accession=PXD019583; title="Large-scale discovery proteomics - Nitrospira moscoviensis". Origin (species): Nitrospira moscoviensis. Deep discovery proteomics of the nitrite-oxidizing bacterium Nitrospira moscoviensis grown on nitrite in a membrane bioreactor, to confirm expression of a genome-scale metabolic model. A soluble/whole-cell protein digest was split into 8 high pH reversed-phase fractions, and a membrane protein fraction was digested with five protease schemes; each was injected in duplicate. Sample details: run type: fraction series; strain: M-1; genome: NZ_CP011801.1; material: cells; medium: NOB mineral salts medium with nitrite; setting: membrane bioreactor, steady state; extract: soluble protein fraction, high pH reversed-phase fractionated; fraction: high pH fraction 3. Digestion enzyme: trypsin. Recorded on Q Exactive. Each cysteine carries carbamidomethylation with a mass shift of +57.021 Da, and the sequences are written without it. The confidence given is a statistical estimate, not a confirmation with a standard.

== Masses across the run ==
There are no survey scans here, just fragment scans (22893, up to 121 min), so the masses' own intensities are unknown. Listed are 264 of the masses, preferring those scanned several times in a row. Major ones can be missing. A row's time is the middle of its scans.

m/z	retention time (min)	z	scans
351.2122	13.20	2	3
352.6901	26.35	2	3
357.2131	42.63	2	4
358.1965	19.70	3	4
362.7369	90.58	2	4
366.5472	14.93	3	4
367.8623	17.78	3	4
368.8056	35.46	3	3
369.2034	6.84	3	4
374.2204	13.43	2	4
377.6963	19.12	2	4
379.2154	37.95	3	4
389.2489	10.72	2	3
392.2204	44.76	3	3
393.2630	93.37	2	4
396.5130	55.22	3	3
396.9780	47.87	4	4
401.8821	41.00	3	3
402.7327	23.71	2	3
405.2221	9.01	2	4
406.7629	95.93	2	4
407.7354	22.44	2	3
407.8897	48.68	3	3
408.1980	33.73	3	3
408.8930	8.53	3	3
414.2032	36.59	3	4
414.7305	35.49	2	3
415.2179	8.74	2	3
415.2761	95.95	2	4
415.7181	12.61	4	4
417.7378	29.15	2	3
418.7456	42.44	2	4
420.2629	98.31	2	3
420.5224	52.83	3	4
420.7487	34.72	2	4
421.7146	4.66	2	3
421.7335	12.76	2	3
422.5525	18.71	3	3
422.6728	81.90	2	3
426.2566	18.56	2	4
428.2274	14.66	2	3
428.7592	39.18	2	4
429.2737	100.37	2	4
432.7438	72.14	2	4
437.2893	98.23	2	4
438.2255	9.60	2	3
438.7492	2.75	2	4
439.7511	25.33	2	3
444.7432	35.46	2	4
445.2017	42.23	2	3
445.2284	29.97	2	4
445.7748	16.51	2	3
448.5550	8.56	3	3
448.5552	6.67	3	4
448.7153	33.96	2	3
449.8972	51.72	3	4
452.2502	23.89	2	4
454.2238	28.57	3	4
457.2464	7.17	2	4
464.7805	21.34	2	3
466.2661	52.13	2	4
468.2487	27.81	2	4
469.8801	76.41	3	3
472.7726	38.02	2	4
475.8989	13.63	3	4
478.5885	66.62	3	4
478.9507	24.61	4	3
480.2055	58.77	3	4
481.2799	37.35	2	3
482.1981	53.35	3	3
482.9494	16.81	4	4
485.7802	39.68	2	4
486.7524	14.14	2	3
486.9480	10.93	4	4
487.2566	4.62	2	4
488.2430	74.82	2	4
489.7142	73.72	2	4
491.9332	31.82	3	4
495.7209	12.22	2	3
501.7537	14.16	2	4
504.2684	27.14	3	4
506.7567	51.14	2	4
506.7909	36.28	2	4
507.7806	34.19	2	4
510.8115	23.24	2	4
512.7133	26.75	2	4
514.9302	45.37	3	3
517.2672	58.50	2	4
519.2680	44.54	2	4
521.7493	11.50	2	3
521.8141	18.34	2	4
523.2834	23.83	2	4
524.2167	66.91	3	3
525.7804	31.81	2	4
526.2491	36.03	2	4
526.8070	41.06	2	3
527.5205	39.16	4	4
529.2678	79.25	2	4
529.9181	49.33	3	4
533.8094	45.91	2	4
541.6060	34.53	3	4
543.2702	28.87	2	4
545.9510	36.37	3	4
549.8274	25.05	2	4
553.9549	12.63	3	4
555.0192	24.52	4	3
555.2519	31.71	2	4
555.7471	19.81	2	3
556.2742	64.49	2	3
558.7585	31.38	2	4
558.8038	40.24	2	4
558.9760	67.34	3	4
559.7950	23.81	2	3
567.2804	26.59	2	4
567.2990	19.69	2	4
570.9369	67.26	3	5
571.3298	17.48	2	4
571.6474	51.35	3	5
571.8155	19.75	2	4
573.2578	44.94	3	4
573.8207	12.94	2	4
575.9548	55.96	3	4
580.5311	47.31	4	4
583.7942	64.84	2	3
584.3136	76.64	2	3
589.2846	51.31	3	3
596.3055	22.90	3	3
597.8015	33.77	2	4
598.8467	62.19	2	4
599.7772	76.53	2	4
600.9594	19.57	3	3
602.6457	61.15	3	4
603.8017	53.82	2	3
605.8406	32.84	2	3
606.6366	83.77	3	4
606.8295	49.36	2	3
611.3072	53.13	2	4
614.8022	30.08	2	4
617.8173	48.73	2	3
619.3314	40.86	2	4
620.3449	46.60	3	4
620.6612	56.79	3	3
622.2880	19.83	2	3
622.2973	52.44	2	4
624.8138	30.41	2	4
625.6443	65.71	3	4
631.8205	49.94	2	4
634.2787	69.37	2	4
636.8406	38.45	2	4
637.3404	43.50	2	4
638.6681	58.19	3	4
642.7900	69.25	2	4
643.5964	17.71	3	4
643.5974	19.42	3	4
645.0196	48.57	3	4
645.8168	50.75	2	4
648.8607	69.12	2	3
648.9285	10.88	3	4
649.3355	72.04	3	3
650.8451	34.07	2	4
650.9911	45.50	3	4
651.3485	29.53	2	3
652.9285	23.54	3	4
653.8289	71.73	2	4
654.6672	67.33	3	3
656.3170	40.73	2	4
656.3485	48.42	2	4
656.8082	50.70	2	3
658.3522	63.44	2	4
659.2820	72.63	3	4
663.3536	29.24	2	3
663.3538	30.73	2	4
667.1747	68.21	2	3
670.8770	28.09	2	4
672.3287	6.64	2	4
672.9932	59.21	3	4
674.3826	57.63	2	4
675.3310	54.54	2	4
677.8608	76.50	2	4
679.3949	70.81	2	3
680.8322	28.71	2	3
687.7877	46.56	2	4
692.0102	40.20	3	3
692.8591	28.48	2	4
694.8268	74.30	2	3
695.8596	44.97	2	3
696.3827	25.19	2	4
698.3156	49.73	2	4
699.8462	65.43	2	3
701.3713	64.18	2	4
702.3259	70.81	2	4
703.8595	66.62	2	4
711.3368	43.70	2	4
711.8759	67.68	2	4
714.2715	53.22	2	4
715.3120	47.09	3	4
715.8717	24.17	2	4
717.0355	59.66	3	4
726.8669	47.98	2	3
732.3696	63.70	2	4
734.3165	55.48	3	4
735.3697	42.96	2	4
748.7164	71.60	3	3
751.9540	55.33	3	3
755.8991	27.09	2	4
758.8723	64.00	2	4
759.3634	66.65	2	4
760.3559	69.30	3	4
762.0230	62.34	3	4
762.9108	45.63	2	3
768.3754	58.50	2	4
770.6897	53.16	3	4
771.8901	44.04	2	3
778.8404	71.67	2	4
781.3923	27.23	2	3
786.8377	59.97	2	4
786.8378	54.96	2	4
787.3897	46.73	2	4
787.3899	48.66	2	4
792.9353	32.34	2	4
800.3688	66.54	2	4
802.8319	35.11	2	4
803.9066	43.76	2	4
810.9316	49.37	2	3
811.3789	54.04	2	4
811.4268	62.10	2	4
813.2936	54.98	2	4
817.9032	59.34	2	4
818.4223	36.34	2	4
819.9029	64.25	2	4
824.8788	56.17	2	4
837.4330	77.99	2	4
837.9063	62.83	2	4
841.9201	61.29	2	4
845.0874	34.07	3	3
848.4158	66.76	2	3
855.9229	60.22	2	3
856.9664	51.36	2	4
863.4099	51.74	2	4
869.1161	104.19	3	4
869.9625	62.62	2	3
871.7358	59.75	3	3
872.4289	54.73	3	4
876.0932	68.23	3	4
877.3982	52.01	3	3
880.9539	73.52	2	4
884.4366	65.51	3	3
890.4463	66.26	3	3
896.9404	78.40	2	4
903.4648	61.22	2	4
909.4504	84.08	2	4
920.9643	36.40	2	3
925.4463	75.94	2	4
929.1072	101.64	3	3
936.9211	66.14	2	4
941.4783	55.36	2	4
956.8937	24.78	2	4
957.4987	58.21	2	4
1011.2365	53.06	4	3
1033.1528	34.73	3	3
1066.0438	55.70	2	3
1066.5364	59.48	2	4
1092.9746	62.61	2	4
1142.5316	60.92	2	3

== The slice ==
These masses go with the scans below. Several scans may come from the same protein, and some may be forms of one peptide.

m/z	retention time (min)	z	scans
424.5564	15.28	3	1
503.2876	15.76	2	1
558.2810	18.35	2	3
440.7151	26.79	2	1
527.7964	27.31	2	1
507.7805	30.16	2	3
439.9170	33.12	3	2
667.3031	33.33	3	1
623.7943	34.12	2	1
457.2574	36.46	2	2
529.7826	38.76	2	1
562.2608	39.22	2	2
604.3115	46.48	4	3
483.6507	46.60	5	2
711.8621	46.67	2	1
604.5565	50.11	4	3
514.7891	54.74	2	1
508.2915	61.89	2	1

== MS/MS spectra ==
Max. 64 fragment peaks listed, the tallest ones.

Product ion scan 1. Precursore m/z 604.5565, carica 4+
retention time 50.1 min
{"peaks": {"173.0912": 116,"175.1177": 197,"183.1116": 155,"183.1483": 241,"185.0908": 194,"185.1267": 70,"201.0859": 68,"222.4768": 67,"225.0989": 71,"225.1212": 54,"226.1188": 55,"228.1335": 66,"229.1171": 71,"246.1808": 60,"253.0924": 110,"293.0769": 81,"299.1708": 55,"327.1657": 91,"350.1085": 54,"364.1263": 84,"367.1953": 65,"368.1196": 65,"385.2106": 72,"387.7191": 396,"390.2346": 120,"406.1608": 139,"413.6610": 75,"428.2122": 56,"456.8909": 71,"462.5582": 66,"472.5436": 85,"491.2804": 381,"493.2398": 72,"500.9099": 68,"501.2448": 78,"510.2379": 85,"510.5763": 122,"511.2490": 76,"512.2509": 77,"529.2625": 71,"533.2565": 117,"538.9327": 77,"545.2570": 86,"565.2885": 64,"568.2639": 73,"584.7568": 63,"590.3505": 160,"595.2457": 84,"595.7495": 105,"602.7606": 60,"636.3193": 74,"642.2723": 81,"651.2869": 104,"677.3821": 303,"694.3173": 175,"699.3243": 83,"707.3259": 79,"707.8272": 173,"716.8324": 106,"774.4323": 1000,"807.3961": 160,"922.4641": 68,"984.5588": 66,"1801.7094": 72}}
Proposed peptide: LNN[Deamidated]HDVLHDEKDPLPSVTGSVK
Confidence: 55%
Other contenders: LN[Deamidated]NHDVLHDEKDPLPSVTGSVK [40%]
The fragments leave the site open.
From: fructose-bisphosphate aldolase (fbaB, A0A0K2GFX6)
Fragment ions, taking the likeliest candidate: 774.4323 = y8, 387.7191 = y8²⁺, 491.2804 = y5, 677.3821 = y7, 185.0908 = int. PS, 694.3173 = b6, 807.3961 = b7, 590.3505 = y6, 510.5763 = b13³⁺ iso1, 390.2346 = y4, 253.0924 = int. N[Deamidated]H, 510.2379 = b13³⁺, 595.2457 = b5, 707.3259 = b12-H2O²⁺, 225.0989 = int. N[Deamidated]H-CO, 529.2625 = int. PSVTGS, 984.5588 = y10, 228.1335 = b2, 368.1196 = int. N[Deamidated]HD, 246.1808 = y2

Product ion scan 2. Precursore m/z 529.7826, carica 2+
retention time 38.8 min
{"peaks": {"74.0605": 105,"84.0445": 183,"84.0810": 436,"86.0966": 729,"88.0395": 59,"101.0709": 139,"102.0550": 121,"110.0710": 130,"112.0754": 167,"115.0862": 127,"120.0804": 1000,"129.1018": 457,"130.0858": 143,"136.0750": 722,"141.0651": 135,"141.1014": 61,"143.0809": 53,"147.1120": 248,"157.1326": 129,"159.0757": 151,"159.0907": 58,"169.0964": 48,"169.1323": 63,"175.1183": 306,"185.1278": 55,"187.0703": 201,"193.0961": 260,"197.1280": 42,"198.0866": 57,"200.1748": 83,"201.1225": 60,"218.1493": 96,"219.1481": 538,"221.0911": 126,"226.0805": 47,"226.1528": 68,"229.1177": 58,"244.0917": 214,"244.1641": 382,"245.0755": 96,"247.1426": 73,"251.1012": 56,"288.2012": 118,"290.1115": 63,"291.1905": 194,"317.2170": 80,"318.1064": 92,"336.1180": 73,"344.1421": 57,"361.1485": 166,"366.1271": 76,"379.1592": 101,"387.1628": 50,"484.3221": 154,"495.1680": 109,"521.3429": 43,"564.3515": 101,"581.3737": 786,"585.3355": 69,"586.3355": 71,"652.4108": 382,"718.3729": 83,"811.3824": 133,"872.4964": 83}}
Proposed peptide: ADGYAPPLVR
Confidence: 99%
From: threonine-phosphate decarboxylase (cobD, A0A0K2GBD4)
Fragment ions: 581.3737 = y5, 86.0966 = imm L/I, 136.0750 = imm Y, 652.4108 = y6, 175.1183 = y1, 244.0917 = b3, 187.0703 = b2, 291.1905 = y5²⁺, 484.3221 = y4, 159.0757 = a2, 564.3515 = y5-NH3, 872.4964 = y8, 336.1180 = int. DGY, 88.0395 = imm D, 226.0805 = b3-H2O

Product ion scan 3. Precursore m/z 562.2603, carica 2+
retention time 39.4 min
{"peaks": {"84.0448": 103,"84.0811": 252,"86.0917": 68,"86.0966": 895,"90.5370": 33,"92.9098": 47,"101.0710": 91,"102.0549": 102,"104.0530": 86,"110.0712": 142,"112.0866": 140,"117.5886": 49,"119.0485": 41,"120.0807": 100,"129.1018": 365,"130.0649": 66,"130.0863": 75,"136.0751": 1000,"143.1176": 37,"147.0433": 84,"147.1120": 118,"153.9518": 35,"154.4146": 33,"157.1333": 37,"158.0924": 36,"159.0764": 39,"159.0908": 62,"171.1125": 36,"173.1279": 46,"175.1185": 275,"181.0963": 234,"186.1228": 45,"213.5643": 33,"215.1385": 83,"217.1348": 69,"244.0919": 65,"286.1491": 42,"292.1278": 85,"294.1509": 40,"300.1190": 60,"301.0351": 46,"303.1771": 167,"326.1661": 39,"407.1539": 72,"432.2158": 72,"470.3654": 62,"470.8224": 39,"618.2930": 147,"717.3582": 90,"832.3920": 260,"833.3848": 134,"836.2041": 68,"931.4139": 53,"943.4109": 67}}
Proposed peptide: YQDVWEQR
Confidence: 99%
From: Glycosyl transferase, family 2 (NITMOv2_3872, A0A0K2GHC9)
Fragment ions: 136.0751 = imm Y, 175.1185 = y1, 832.3920 = y6, 303.1771 = y2, 618.2930 = y4, 112.0866 = imm R-NH3, 84.0448 = imm E-H2O, 102.0549 = imm E, 101.0710 = imm Q, 717.3582 = y5, 292.1278 = b2, 407.1539 = b3, 432.2158 = y3, 943.4109 = y7-NH3, 159.0908 = imm W, 286.1491 = y2-NH3, 158.0924 = y1-NH3

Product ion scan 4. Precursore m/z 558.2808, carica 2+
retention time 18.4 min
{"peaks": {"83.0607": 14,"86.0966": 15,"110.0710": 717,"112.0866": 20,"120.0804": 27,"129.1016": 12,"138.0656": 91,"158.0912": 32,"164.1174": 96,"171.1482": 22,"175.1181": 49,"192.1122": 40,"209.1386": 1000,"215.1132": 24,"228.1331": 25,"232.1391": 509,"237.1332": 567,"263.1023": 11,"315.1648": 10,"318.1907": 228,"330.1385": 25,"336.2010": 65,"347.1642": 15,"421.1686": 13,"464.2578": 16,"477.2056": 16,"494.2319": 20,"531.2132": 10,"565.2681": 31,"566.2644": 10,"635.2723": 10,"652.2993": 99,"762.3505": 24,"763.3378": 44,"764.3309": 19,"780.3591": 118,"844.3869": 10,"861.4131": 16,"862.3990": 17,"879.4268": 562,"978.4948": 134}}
Proposed peptide: HVVQSAFDGR
Confidence: 99%
From: fructose-bisphosphate aldolase (fbaB, A0A0K2GFX6)
Fragment ions: 209.1386 = a2, 110.0710 = imm H, 237.1332 = b2, 879.4268 = y8, 232.1391 = y2, 318.1907 = b3-H2O, 978.4948 = y9, 780.3591 = y7, 652.2993 = y6, 336.2010 = b3, 175.1181 = y1, 763.3378 = y7-NH3, 158.0912 = y1-NH3, 565.2681 = y5, 120.0804 = imm F, 330.1385 = y3-NH3, 228.1331 = int. VQ, 215.1132 = y2-NH3, 762.3505 = y7-H2O, 112.0866 = imm R-NH3, 494.2319 = y4, 862.3990 = y8-NH3, 477.2056 = y4-NH3, 861.4131 = y8-H2O, 464.2578 = b4, 347.1642 = y3, 421.1686 = int. SAFD, 263.1023 = int. FD, 635.2723 = y6-NH3, 315.1648 = int. VQS

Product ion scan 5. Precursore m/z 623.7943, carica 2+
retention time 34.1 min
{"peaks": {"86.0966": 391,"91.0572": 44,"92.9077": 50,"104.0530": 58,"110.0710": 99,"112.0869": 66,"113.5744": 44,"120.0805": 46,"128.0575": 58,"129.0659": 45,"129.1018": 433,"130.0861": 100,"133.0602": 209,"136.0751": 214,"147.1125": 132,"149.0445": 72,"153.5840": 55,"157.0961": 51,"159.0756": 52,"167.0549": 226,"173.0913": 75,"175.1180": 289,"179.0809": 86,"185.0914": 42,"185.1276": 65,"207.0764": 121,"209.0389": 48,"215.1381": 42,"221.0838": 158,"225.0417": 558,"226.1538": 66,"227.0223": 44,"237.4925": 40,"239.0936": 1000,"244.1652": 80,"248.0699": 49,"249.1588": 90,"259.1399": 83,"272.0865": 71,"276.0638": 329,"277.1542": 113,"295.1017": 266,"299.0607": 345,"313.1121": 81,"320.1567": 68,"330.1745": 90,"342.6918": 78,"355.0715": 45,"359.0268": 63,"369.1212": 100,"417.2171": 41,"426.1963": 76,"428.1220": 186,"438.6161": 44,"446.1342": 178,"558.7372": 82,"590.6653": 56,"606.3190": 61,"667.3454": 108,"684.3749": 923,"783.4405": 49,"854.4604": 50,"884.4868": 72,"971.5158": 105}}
Proposed peptide: DCSTVPGLNQR
Confidence: 99%
From: threonine-phosphate decarboxylase (cobD, A0A0K2GBD4)
Fragment ions: 684.3749 = y6, 86.0966 = imm L/I, 276.0638 = b2, 175.1180 = y1, 446.1342 = b4-H2O, 667.3454 = y6-NH3, 971.5158 = y9, 342.6918 = y6²⁺, 884.4868 = y8, 112.0869 = imm R-NH3, 783.4405 = y7, 248.0699 = a2, 417.2171 = y3

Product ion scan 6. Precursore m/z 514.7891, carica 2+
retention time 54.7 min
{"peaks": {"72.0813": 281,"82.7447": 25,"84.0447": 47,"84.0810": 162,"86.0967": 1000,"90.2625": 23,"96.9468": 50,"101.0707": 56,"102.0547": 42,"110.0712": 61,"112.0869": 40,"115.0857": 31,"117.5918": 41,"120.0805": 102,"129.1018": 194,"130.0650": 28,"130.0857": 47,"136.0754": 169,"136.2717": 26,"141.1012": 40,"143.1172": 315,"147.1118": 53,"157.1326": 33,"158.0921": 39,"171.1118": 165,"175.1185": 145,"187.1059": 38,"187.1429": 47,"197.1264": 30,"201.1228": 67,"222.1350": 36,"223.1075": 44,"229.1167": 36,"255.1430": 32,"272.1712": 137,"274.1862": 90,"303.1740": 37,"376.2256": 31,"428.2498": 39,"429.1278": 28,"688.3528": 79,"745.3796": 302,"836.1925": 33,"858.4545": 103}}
Proposed peptide: GLLGGDLEVR
Confidence: 99%
From: Putative Uncharacterized ABC-type transport system, permease component YbbP (NITMOv2_0267, A0A0K2G6V5)
Fragment ions: 86.0967 = imm L/I, 143.1172 = a2, 745.3796 = y7, 72.0813 = imm V, 171.1118 = b2, 175.1185 = y1, 858.4545 = y8, 274.1862 = y2, 688.3528 = y6, 201.1228 = int. DL-CO, 84.0447 = imm E-H2O, 102.0547 = imm E, 112.0869 = imm R-NH3, 158.0921 = y1-NH3, 229.1167 = int. DL

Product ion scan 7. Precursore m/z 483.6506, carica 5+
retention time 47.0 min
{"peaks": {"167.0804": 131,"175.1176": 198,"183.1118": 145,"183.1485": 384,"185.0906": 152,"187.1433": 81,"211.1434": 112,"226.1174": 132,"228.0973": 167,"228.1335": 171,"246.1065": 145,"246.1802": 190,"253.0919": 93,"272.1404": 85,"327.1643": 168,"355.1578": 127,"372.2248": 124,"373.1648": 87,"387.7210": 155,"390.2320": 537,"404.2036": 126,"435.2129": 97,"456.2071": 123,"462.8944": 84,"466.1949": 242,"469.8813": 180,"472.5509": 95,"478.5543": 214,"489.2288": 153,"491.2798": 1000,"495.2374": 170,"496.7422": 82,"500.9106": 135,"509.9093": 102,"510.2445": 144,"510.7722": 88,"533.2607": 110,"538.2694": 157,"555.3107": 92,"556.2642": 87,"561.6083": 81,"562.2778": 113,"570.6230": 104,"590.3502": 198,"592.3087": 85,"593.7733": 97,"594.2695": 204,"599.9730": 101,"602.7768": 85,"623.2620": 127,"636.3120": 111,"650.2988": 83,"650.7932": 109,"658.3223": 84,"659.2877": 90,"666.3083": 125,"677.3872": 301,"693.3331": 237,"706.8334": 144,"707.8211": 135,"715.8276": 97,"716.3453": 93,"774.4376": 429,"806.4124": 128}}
Proposed peptide: LNNHDVLHDEKDPLPSVTGSVK
Confidence: 99%
From: fructose-bisphosphate aldolase (fbaB, A0A0K2GFX6)
Fragment ions: 491.2798 = y5, 390.2320 = y4, 774.4376 = y8, 183.1485 = int. PL-CO, 677.3872 = y7, 693.3331 = b6, 594.2695 = b5, 590.3502 = y6, 246.1802 = y2, 228.1335 = b2, 228.0973 = int. TGS-H2O, 387.7210 = y8²⁺, 185.0906 = int. PS, 246.1065 = int. TGS, 706.8334 = b12-H2O²⁺, 510.2445 = b13³⁺ iso1, 167.0804 = int. PS-H2O, 806.4124 = b7, 372.2248 = y4-H2O, 211.1434 = int. PL, 509.9093 = b13³⁺, 715.8276 = b12²⁺, 253.0919 = int. HD, 658.3223 = b11²⁺

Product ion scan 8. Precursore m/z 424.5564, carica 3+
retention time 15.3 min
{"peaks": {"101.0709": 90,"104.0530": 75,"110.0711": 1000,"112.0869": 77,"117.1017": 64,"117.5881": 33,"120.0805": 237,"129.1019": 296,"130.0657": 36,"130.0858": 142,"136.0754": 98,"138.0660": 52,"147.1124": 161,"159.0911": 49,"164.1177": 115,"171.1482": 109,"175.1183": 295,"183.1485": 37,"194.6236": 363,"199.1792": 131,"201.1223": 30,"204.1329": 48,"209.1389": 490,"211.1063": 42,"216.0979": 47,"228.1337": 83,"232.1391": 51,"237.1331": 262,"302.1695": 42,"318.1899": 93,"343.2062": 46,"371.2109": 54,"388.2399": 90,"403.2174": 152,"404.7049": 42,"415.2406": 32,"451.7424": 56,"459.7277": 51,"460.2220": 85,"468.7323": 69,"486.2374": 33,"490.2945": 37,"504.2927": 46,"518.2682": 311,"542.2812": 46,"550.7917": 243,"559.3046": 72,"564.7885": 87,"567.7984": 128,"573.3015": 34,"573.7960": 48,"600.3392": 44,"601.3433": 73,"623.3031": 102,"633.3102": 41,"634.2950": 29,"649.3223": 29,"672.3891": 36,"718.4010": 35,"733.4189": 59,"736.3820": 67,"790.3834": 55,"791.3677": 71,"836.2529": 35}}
Against scan 4, this peptide measures about 156.10 Da heavier. Recurring here: that scan's b2 and y1. Moved by the same mass: that scan's y2 to 388.2399 (y3 here).
Proposed peptide: HVVQSAFDGRR
Confidence: 99%
From: fructose-bisphosphate aldolase (fbaB, A0A0K2GFX6)
Fragment ions: 110.0711 = imm H, 209.1389 = a2, 194.6236 = y3²⁺, 518.2682 = y9²⁺, 175.1183 = y1, 237.1331 = b2, 120.0805 = imm F, 567.7984 = y10²⁺, 318.1899 = b3-H2O, 101.0709 = imm Q, 388.2399 = y3, 460.2220 = y8-NH3²⁺, 228.1337 = int. VQ, 112.0869 = imm R-NH3, 468.7323 = y8²⁺, 371.2109 = y3-NH3, 459.7277 = y8-H2O²⁺, 216.0979 = int. QS, 404.7049 = y7²⁺, 633.3102 = y5-NH3, 486.2374 = y4-NH3

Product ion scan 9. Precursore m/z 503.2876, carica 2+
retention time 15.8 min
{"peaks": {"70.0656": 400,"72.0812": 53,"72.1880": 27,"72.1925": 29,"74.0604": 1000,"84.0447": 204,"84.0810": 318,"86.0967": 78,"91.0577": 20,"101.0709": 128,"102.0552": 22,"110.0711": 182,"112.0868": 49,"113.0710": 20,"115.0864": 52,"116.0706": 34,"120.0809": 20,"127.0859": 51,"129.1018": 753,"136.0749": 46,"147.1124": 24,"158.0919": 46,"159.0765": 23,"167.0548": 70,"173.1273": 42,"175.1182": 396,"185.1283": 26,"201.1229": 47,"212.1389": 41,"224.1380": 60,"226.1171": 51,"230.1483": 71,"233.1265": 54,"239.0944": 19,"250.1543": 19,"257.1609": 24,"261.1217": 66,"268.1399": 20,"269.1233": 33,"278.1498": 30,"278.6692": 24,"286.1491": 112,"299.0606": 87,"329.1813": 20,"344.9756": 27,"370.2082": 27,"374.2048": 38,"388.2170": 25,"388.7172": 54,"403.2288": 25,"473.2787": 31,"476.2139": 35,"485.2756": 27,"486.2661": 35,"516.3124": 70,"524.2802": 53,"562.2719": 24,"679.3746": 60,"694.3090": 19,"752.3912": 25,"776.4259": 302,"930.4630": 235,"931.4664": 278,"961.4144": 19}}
Proposed peptide: TKPYLVER
Confidence: 99%
From: Glycosyl transferase, family 2 (NITMOv2_3872, A0A0K2GHC9)
Fragment ions: 74.0604 = a1, 70.0656 = imm P, 175.1182 = y1, 84.0810 = imm K-NH3, 776.4259 = y6, 84.0447 = imm E-H2O, 286.1491 = y2-H2O, 86.0967 = imm L/I, 230.1483 = b2, 516.3124 = y4, 261.1217 = int. PY, 679.3746 = y5, 388.7172 = y6²⁺, 233.1265 = int. PY-CO, 72.0812 = imm V, 112.0868 = imm R-NH3, 136.0749 = imm Y, 158.0919 = y1-NH3, 212.1389 = b2-H2O, 374.2048 = int. PYL, 403.2288 = y3, 102.0552 = imm E

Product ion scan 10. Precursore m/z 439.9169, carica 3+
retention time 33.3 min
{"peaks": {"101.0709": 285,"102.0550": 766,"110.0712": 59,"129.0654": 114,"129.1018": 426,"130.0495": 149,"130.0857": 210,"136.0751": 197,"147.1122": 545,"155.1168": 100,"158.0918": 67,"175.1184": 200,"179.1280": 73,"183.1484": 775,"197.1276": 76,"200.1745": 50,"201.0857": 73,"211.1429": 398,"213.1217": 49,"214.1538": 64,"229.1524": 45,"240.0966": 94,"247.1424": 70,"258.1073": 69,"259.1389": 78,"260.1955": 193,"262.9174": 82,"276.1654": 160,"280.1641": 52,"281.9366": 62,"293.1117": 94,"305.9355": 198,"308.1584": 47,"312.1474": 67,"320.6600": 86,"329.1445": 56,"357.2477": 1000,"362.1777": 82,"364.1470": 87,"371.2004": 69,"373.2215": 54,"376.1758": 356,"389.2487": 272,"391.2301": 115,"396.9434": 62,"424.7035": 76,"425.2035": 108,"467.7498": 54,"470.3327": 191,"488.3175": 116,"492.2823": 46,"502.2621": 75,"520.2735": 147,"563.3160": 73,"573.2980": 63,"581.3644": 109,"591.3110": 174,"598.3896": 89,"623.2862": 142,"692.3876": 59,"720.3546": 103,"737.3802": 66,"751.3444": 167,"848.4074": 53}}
Proposed peptide: KVYEAEQIPIK
Confidence: 99%
From: fructose-bisphosphate aldolase (fbaB, A0A0K2GFX6)
Fragment ions: 357.2477 = y3, 102.0550 = imm E, 147.1122 = y1, 129.1018 = y1-H2O, 211.1429 = b2-NH3, 101.0709 = imm Q, 130.0857 = y1-NH3, 136.0751 = imm Y, 260.1955 = y2, 470.3327 = y4, 591.3110 = b5, 520.2735 = b4, 391.2301 = b3, 581.3644 = y5-NH3, 720.3546 = b6, 598.3896 = y5, 364.1470 = int. YEA, 424.7035 = b7²⁺, 502.2621 = b4-H2O, 179.1280 = y3²⁺, 563.3160 = a5, 573.2980 = b5-H2O, 329.1445 = int. AEQ, 373.2215 = b3-H2O, 848.4074 = b7, 200.1745 = a2, 492.2823 = a4
Looks chimeric with: RVDHDQPLSSEVLTR (4+), giving 175.1184 = y1, 276.1654 = y2, 371.2004 = b3, 389.2487 = y3, 488.3175 = y4, 623.2862 = b5, 751.3444 = b6

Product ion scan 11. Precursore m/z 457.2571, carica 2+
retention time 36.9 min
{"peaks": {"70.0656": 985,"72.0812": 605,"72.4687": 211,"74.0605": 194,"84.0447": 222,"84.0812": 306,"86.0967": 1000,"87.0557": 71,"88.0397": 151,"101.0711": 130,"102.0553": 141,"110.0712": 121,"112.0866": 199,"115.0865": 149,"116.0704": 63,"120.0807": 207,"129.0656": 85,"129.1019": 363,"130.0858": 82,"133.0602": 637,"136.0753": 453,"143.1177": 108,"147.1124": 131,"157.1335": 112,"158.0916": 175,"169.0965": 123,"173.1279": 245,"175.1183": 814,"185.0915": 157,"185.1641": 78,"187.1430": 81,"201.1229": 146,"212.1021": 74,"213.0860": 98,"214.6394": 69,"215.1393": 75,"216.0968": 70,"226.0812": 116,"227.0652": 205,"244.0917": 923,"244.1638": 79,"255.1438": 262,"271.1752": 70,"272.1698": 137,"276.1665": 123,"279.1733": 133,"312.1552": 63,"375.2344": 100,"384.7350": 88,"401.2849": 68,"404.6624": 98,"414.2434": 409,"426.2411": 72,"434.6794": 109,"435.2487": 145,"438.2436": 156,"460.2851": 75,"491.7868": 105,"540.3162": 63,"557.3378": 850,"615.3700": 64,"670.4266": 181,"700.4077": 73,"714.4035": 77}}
Proposed peptide: DQLPALTR
Confidence: 99%
From: Glycosyl transferase, family 2 (NITMOv2_3872, A0A0K2GHC9)
Fragment ions: 86.0967 = imm L/I, 70.0656 = imm P, 244.0917 = b2, 557.3378 = y5, 175.1183 = y1, 84.0447 = imm Q-NH3, 227.0652 = b2-NH3, 112.0866 = imm R-NH3, 74.0605 = imm T, 670.4266 = y6, 158.0916 = y1-NH3, 88.0397 = a1, 279.1733 = y5²⁺, 101.0711 = imm Q, 169.0965 = int. PA, 276.1665 = y2, 226.0812 = b2-H2O, 187.1430 = int. LT-CO, 215.1393 = int. LT, 460.2851 = y4, 216.0968 = a2, 540.3162 = y5-NH3

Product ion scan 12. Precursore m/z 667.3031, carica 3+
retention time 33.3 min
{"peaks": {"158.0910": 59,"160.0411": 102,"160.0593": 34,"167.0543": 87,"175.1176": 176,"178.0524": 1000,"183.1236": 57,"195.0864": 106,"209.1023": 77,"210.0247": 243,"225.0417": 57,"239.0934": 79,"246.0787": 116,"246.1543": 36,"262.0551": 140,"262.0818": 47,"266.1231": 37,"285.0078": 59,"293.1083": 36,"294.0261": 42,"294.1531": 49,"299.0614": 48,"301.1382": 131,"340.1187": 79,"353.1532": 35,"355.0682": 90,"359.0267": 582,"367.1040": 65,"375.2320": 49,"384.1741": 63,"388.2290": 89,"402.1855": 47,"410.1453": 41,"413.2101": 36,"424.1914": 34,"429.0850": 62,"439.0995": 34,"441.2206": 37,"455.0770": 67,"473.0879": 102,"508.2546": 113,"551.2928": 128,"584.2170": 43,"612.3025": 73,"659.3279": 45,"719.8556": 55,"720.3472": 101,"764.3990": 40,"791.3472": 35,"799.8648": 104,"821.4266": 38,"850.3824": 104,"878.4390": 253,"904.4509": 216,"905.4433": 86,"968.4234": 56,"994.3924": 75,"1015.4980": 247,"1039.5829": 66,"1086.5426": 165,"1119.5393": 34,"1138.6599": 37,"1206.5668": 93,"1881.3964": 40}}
Proposed peptide: ADLTCSQHAHGGNVYAAAR with an M+1 precursor
Confidence: 85%
From: threonine-phosphate decarboxylase (cobD, A0A0K2GBD4)
Fragment ions: 878.4390 = y9, 1015.4980 = y10, 175.1176 = y1, 1086.5426 = y11, 551.2928 = y5, 508.2546 = y10²⁺, 850.3824 = y16²⁺, 799.8648 = y15²⁺, 1206.5668 = y12-NH3, 388.2290 = y4, 612.3025 = y12²⁺, 158.0910 = y1-NH3, 719.8556 = y14²⁺, 764.3990 = y7, 821.4266 = y8, 266.1231 = int. AHG, 246.1543 = y2, 353.1532 = int. SQH, 791.3472 = y15-NH3²⁺, 424.1914 = int. SQHA

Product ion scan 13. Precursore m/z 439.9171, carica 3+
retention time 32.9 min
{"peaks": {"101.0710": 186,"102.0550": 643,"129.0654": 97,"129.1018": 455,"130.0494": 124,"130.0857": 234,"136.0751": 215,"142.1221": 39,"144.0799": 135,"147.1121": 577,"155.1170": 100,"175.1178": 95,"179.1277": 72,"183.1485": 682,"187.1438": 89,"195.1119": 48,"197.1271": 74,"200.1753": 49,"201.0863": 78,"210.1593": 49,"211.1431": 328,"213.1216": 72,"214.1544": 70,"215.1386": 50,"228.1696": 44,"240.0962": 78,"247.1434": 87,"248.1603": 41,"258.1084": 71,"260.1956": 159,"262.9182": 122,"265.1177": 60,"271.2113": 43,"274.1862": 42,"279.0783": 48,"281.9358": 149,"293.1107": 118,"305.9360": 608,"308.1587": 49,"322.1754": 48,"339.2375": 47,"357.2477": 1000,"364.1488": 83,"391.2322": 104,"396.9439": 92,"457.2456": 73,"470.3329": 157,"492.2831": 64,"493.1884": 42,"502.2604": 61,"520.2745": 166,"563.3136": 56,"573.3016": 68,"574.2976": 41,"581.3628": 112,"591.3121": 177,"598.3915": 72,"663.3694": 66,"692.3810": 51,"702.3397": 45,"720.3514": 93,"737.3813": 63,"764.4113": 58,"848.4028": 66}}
The same precursor as scan 10 and at about the same time. Recurring here: that scan's b5, b6, y1, y2, y3, y3²⁺, y4 and y5.
Proposed peptide: KVYEAEQIPIK
Confidence: 99%
From: fructose-bisphosphate aldolase (fbaB, A0A0K2GFX6)
Fragment ions: 357.2477 = y3, 102.0550 = imm E, 147.1121 = y1, 129.1018 = y1-H2O, 211.1431 = b2-NH3, 130.0857 = y1-NH3, 136.0751 = imm Y, 101.0710 = imm Q, 591.3121 = b5, 520.2745 = b4, 260.1956 = y2, 470.3329 = y4, 293.1107 = int. YE, 581.3628 = y5-NH3, 391.2322 = b3, 720.3514 = b6, 364.1488 = int. YEA, 201.0863 = int. EA, 240.0962 = int. EQ-H2O, 598.3915 = y5, 179.1277 = y3²⁺, 258.1084 = int. EQ, 573.3016 = b5-H2O, 492.2831 = a4, 502.2604 = b4-H2O, 265.1177 = int. YE-CO, 563.3136 = a5, 210.1593 = b2-H2O, 200.1753 = a2, 339.2375 = y3-H2O, 702.3397 = b6-H2O, 228.1696 = b2, 493.1884 = int. YEAE

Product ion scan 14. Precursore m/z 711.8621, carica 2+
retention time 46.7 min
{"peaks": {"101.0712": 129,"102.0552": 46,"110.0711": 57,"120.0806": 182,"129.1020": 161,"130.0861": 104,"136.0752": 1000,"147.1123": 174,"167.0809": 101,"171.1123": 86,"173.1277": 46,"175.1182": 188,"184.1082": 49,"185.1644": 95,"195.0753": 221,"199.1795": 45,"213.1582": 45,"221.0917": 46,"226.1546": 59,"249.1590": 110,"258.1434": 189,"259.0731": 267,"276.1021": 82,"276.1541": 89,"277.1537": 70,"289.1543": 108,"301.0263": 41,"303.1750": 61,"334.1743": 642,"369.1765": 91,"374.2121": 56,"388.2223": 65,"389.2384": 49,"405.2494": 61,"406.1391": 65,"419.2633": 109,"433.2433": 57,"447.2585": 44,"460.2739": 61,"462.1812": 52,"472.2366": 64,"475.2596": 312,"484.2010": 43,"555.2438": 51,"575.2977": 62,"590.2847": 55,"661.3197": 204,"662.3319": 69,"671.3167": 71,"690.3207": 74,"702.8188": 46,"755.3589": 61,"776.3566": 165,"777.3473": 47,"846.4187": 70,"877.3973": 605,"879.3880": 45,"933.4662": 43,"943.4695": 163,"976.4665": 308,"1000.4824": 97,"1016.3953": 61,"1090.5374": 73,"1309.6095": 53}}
Proposed peptide: IGYLVTDADTAQR
Confidence: 99%
From: threonine-phosphate decarboxylase (cobD, A0A0K2GBD4)
Fragment ions: 136.0752 = imm Y, 334.1743 = b3, 877.3973 = y8, 475.2596 = y4, 976.4665 = y9, 661.3197 = y6, 175.1182 = y1, 776.3566 = y7, 101.0712 = imm Q, 249.1590 = int. YL-CO, 419.2633 = a4, 185.1644 = int. LV-CO, 171.1123 = b2, 277.1537 = int. YL, 303.1750 = y2, 433.2433 = int. GYLV, 374.2121 = y3, 590.2847 = y5, 221.0917 = int. GY, 213.1582 = int. LV, 447.2585 = b4

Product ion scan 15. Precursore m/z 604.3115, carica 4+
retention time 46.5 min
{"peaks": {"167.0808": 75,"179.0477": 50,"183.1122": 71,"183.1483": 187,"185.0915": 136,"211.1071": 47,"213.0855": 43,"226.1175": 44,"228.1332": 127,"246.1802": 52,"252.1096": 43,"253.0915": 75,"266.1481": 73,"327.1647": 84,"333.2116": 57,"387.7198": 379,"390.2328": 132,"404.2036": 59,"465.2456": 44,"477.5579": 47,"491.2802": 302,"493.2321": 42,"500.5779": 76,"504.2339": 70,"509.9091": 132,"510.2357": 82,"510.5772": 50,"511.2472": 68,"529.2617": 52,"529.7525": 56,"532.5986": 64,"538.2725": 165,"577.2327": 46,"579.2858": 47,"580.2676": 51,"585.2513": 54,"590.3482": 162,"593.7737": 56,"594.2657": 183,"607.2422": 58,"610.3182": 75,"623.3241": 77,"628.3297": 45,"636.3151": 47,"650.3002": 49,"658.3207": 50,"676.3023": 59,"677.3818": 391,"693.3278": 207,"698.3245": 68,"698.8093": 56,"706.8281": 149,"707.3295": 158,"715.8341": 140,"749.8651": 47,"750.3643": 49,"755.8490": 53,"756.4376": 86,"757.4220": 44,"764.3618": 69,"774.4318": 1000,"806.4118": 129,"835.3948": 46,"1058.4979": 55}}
The same neutral mass as scan 7, at another charge. The peaks in common include that scan's b13³⁺, y2, y4, y5, y6, y7, y8 and y8²⁺.
Proposed peptide: LNNHDVLHDEKDPLPSVTGSVK
Confidence: 99%
From: fructose-bisphosphate aldolase (fbaB, A0A0K2GFX6)
Fragment ions: 774.4318 = y8, 677.3818 = y7, 387.7198 = y8²⁺, 491.2802 = y5, 693.3278 = b6, 594.2657 = b5, 590.3482 = y6, 707.3295 = b12-H2O²⁺ iso1, 706.8281 = b12-H2O²⁺, 715.8341 = b12²⁺, 185.0915 = int. PS, 390.2328 = y4, 509.9091 = b13³⁺, 806.4118 = b7, 228.1332 = b2, 253.0915 = int. HD, 167.0808 = int. PS-H2O, 764.3618 = b13²⁺, 676.3023 = b6-NH3, 333.2116 = y3, 529.7525 = b9²⁺, 1058.4979 = b9, 755.8490 = b13-NH3²⁺, 529.2617 = int. PSVTGS, 246.1802 = y2, 658.3207 = b11²⁺, 477.5579 = b12³⁺, 211.1071 = b2-NH3, 577.2327 = b5-NH3, 465.2456 = int. HDVL, 252.1096 = int. NH, 213.0855 = int. DP

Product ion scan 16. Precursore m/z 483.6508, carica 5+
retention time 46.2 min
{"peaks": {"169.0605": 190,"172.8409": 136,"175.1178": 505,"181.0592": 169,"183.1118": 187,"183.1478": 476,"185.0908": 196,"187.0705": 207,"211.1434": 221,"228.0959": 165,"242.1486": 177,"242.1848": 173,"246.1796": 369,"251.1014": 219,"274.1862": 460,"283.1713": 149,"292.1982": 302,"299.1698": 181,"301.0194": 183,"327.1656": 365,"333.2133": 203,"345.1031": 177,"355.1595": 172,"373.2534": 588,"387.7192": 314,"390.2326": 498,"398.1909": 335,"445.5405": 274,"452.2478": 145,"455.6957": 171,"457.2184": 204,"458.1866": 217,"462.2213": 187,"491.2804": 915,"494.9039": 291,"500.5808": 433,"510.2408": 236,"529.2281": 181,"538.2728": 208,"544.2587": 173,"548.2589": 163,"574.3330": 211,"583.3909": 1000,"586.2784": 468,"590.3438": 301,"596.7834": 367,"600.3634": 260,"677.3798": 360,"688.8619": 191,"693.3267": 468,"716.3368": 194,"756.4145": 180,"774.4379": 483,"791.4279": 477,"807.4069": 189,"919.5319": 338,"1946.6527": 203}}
The same neutral mass as scan 15, in a different charge state and at about the same time. Shared peaks include that scan's y2, y3, y4, y5, y6, y7, y8 and y8²⁺.
Proposed peptide: LNNHDVLHDEKDPLPSVTGSVK
Confidence: 90%
From: fructose-bisphosphate aldolase (fbaB, A0A0K2GFX6)
Fragment ions: 491.2804 = y5, 390.2326 = y4, 774.4379 = y8, 693.3267 = b6, 246.1796 = y2, 677.3798 = y7, 387.7192 = y8²⁺, 590.3438 = y6, 333.2133 = y3, 756.4145 = y8-H2O

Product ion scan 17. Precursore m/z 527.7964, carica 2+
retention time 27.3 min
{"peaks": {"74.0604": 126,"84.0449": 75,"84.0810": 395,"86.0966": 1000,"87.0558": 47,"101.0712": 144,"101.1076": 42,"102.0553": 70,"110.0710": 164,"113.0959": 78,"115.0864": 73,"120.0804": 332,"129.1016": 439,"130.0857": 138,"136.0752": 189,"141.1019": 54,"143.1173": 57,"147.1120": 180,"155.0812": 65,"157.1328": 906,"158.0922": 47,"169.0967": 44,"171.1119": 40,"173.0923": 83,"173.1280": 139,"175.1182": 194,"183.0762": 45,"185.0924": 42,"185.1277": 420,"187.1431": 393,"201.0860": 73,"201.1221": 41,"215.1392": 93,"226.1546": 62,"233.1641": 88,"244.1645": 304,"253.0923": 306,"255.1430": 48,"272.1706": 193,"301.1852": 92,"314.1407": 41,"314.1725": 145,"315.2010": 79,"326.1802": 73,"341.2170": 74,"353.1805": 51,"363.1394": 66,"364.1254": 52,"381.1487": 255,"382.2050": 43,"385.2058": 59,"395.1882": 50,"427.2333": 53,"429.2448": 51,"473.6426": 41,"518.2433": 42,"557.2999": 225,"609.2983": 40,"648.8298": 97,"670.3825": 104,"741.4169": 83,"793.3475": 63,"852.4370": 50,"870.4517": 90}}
Proposed peptide: AIEAIGANAPK
Confidence: 99%
From: threonine-phosphate decarboxylase (cobD, A0A0K2GBD4)
Fragment ions: 86.0966 = imm L/I, 157.1328 = a2, 129.1016 = y1-H2O, 185.1277 = b2, 84.0810 = imm K-NH3, 244.1645 = y2, 557.2999 = y6, 147.1120 = y1, 314.1725 = b3, 130.0857 = y1-NH3, 670.3825 = y7, 870.4517 = y9, 173.0923 = int. EA-CO, 741.4169 = y8, 315.2010 = y3, 84.0449 = imm E-H2O, 201.0860 = int. EA, 102.0553 = imm E, 226.1546 = y2-H2O, 385.2058 = b4, 143.1173 = int. IG-CO, 141.1019 = int. AP-CO, 429.2448 = y4, 87.0558 = imm N, 183.0762 = int. EA-H2O, 169.0967 = int. AP, 101.1076 = imm K, 171.1119 = int. IG

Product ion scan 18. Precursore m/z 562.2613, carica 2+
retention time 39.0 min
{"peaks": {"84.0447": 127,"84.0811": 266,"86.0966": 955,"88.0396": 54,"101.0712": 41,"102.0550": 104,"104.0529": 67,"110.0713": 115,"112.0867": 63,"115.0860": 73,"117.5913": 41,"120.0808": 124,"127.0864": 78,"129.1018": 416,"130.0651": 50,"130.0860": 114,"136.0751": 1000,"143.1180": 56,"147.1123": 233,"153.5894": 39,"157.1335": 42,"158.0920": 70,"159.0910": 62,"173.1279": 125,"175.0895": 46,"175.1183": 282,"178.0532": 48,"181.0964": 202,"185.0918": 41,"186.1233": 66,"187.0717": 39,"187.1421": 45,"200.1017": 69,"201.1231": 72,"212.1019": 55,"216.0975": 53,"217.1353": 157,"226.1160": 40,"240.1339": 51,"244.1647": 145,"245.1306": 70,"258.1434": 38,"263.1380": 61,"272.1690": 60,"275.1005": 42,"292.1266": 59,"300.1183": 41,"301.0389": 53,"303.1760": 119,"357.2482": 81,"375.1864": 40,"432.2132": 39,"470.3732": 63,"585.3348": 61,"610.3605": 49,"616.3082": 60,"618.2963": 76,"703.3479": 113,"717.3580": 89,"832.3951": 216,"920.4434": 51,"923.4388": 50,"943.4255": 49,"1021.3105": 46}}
The same precursor as scan 3 and at about the same time. Recurring here: scan 3's b2, y1, y2, y3, y4, y5 and y6.
Proposed peptide: YQDVWEQR
Confidence: 99%
From: Glycosyl transferase, family 2 (NITMOv2_3872, A0A0K2GHC9)
Fragment ions: 136.0751 = imm Y, 175.1183 = y1, 832.3951 = y6, 84.0447 = imm E-H2O, 303.1760 = y2, 102.0550 = imm E, 717.3580 = y5, 618.2963 = y4, 158.0920 = y1-NH3, 112.0867 = imm R-NH3, 159.0910 = imm W, 292.1266 = b2, 88.0396 = imm D, 943.4255 = y7-NH3, 275.1005 = b2-NH3, 101.0712 = imm Q, 432.2132 = y3

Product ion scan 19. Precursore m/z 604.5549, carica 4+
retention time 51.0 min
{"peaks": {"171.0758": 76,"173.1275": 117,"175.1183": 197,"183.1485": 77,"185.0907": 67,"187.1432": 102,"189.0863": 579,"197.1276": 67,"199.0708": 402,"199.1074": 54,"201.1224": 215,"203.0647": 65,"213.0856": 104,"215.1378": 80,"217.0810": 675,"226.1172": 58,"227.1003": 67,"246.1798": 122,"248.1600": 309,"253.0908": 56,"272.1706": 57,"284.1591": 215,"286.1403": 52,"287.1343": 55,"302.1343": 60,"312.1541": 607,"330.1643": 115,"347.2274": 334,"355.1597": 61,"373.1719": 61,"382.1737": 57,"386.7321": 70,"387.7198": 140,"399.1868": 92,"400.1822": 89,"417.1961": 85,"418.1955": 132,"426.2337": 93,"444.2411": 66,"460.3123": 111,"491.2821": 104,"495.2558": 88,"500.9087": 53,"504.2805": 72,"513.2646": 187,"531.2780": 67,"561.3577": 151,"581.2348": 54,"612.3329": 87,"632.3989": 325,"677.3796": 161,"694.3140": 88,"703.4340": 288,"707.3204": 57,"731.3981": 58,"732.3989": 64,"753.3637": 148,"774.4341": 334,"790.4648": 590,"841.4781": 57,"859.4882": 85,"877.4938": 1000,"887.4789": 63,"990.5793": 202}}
Proposed peptide: LN[Deamidated]NHDVLHDEKDPLPSVTGSVK
Confidence: 30%
Other contenders: LNN[Deamidated]HDVLHDEKDPLPSVTGSVK [25%]
The fragments leave the site open.
From: fructose-bisphosphate aldolase (fbaB, A0A0K2GFX6), if the peptide is right
Fragment ions, taking the likeliest candidate: 774.4341 = y8, 201.1224 = a2, 677.3796 = y7, 387.7198 = y8²⁺, 246.1798 = y2, 491.2821 = y5, 694.3140 = b6, 707.3204 = b12-H2O²⁺

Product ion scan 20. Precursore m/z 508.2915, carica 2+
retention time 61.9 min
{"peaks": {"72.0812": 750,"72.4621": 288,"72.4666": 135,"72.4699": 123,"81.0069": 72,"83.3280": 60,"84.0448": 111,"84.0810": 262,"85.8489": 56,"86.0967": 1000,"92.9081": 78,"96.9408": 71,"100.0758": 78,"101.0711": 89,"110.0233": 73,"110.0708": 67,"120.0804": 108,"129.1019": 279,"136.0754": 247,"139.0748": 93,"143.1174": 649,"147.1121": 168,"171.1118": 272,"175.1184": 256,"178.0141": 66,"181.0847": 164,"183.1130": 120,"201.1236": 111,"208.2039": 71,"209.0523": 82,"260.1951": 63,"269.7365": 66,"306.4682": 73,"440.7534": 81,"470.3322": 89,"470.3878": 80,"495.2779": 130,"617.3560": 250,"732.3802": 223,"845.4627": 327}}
Proposed peptide: AVLDSLLER
Confidence: 98%
From: Putative Uncharacterized ABC-type transport system, permease component YbbP (NITMOv2_0267, A0A0K2G6V5)
Fragment ions: 86.0967 = imm L/I, 72.0812 = imm V, 143.1174 = a2, 845.4627 = y7, 171.1118 = b2, 175.1184 = y1, 617.3560 = y5, 732.3802 = y6, 183.1130 = int. SL-H2O, 84.0448 = imm E-H2O, 201.1236 = int. SL

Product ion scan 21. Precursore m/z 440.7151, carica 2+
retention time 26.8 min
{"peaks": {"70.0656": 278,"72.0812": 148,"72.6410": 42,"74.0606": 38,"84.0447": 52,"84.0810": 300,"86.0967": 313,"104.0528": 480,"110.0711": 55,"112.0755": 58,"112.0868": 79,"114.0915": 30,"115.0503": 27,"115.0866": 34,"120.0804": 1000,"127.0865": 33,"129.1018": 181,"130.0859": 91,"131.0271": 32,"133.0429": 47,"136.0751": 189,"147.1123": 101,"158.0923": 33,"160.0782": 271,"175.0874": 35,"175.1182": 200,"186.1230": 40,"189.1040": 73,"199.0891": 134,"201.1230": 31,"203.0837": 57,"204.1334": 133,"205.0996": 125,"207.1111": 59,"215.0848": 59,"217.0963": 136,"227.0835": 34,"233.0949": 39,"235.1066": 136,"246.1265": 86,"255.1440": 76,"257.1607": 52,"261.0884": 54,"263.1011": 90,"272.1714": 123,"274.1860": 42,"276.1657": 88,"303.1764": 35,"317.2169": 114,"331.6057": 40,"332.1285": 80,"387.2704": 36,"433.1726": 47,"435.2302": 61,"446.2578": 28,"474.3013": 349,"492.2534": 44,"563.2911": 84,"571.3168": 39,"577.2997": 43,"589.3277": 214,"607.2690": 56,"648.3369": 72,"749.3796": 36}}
Proposed peptide: MTAMEIGK
Confidence: 98%
From: SnoaL-like domain-containing protein (NITMOv2_0441, A0A0K2G8F3)
Fragment ions: 104.0528 = imm M, 86.0967 = imm L/I, 84.0810 = imm K-NH3, 129.1018 = y1-H2O, 204.1334 = y2, 205.0996 = a2, 317.2169 = y3, 147.1123 = y1, 130.0859 = y1-NH3, 332.1285 = int. AME, 648.3369 = y6, 215.0848 = b2-H2O, 84.0447 = imm E-H2O, 433.1726 = int. TAME, 577.2997 = y5, 186.1230 = y2-H2O, 233.0949 = b2, 74.0606 = imm T, 749.3796 = y7, 446.2578 = y4

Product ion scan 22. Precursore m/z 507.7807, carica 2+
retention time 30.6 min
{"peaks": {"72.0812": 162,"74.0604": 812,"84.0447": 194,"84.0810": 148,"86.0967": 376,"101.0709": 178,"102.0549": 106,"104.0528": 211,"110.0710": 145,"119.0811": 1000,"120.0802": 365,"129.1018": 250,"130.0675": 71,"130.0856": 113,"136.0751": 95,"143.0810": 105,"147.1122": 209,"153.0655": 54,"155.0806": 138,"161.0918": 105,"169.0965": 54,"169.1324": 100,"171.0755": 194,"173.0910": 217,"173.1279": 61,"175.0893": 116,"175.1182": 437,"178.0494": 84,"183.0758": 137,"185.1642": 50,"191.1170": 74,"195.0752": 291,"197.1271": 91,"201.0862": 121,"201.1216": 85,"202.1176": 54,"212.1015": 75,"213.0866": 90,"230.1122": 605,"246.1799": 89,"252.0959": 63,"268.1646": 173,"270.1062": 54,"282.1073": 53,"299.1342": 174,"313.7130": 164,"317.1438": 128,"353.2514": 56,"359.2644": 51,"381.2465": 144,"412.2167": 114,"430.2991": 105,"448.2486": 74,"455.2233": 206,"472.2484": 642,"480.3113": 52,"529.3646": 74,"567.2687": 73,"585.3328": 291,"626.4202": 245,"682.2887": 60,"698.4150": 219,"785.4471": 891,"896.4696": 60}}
Proposed peptide: TQSLLPAER
Confidence: 99%
From: Uncharacterized protein (NITMOv2_4858, A0A0K2GJV9)
Fragment ions: 785.4471 = y7, 74.0604 = a1, 472.2484 = y4, 230.1122 = b2, 175.1182 = y1, 86.0967 = imm L/I, 585.3328 = y5, 698.4150 = y6, 173.0910 = int. AE-CO, 455.2233 = y4-NH3, 84.0447 = imm E-H2O, 101.0709 = imm Q, 299.1342 = b3-H2O, 183.0758 = int. AE-H2O, 317.1438 = b3, 201.0862 = int. AE, 412.2167 = b4-H2O, 102.0549 = imm E, 213.0866 = b2-NH3, 201.1216 = int. SL, 212.1015 = b2-H2O, 448.2486 = y8-H2O²⁺, 173.1279 = int. SL-CO, 202.1176 = a2, 169.0965 = int. PA

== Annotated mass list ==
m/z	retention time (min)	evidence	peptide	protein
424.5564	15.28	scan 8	HVVQSAFDGRR	fbaB
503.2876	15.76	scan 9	TKPYLVER	Glycosyl transferase, family 2 (A0A0K2GHC9)
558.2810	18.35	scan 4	HVVQSAFDGR	fbaB
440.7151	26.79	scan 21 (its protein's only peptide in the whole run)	MTAMEIGK	SnoaL-like domain-containing protein (A0A0K2G8F3) (rests on one peptide)
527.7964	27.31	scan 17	AIEAIGANAPK	cobD
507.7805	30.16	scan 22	TQSLLPAER	Uncharacterized protein (A0A0K2GJV9)
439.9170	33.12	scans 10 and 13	KVYEAEQIPIK	fbaB
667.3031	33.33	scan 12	ADLTCSQHAHGGNVYAAAR with an M+1 precursor	cobD
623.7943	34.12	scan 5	DCSTVPGLNQR	cobD
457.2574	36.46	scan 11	DQLPALTR	Glycosyl transferase, family 2 (A0A0K2GHC9)
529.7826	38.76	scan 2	ADGYAPPLVR	cobD
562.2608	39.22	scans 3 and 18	YQDVWEQR	Glycosyl transferase, family 2 (A0A0K2GHC9)
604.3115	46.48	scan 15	LNNHDVLHDEKDPLPSVTGSVK	fbaB
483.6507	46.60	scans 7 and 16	LNNHDVLHDEKDPLPSVTGSVK	fbaB
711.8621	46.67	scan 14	IGYLVTDADTAQR	cobD
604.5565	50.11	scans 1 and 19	LNN[Deamidated]HDVLHDEKDPLPSVTGSVK (site uncertain)	fbaB
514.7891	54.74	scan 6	GLLGGDLEVR	Putative Uncharacterized ABC-type transport system, permease component YbbP (A0A0K2G6V5)
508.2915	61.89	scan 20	AVLDSLLER	Putative Uncharacterized ABC-type transport system, permease component YbbP (A0A0K2G6V5)

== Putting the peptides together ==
- Scans 1, 4, 7, 8, 10, 13, 15 and 16: 4 peptides of fructose-bisphosphate aldolase (fbaB, A0A0K2GFX6). These scans cover residues 103-124, 219-229 and 237-247 of its 307 residues. Scan 19 may belong here too.
- Scans 2, 5, 12, 14 and 17: 5 peptides of threonine-phosphate decarboxylase (cobD, A0A0K2GBD4). These scans cover residues 2-20, 132-152, 236-248 and 336-346 of its 372 residues.
- Scans 3, 9, 11 and 18: 3 peptides of Glycosyl transferase, family 2 (NITMOv2_3872, A0A0K2GHC9). These scans cover residues 12-19, 274-281 and 415-422 of its 426 residues.
- Scans 6 and 20: 2 peptides of Putative Uncharacterized ABC-type transport system, permease component YbbP (NITMOv2_0267, A0A0K2G6V5). These scans cover residues 54-63 and 74-82 of its 893 residues.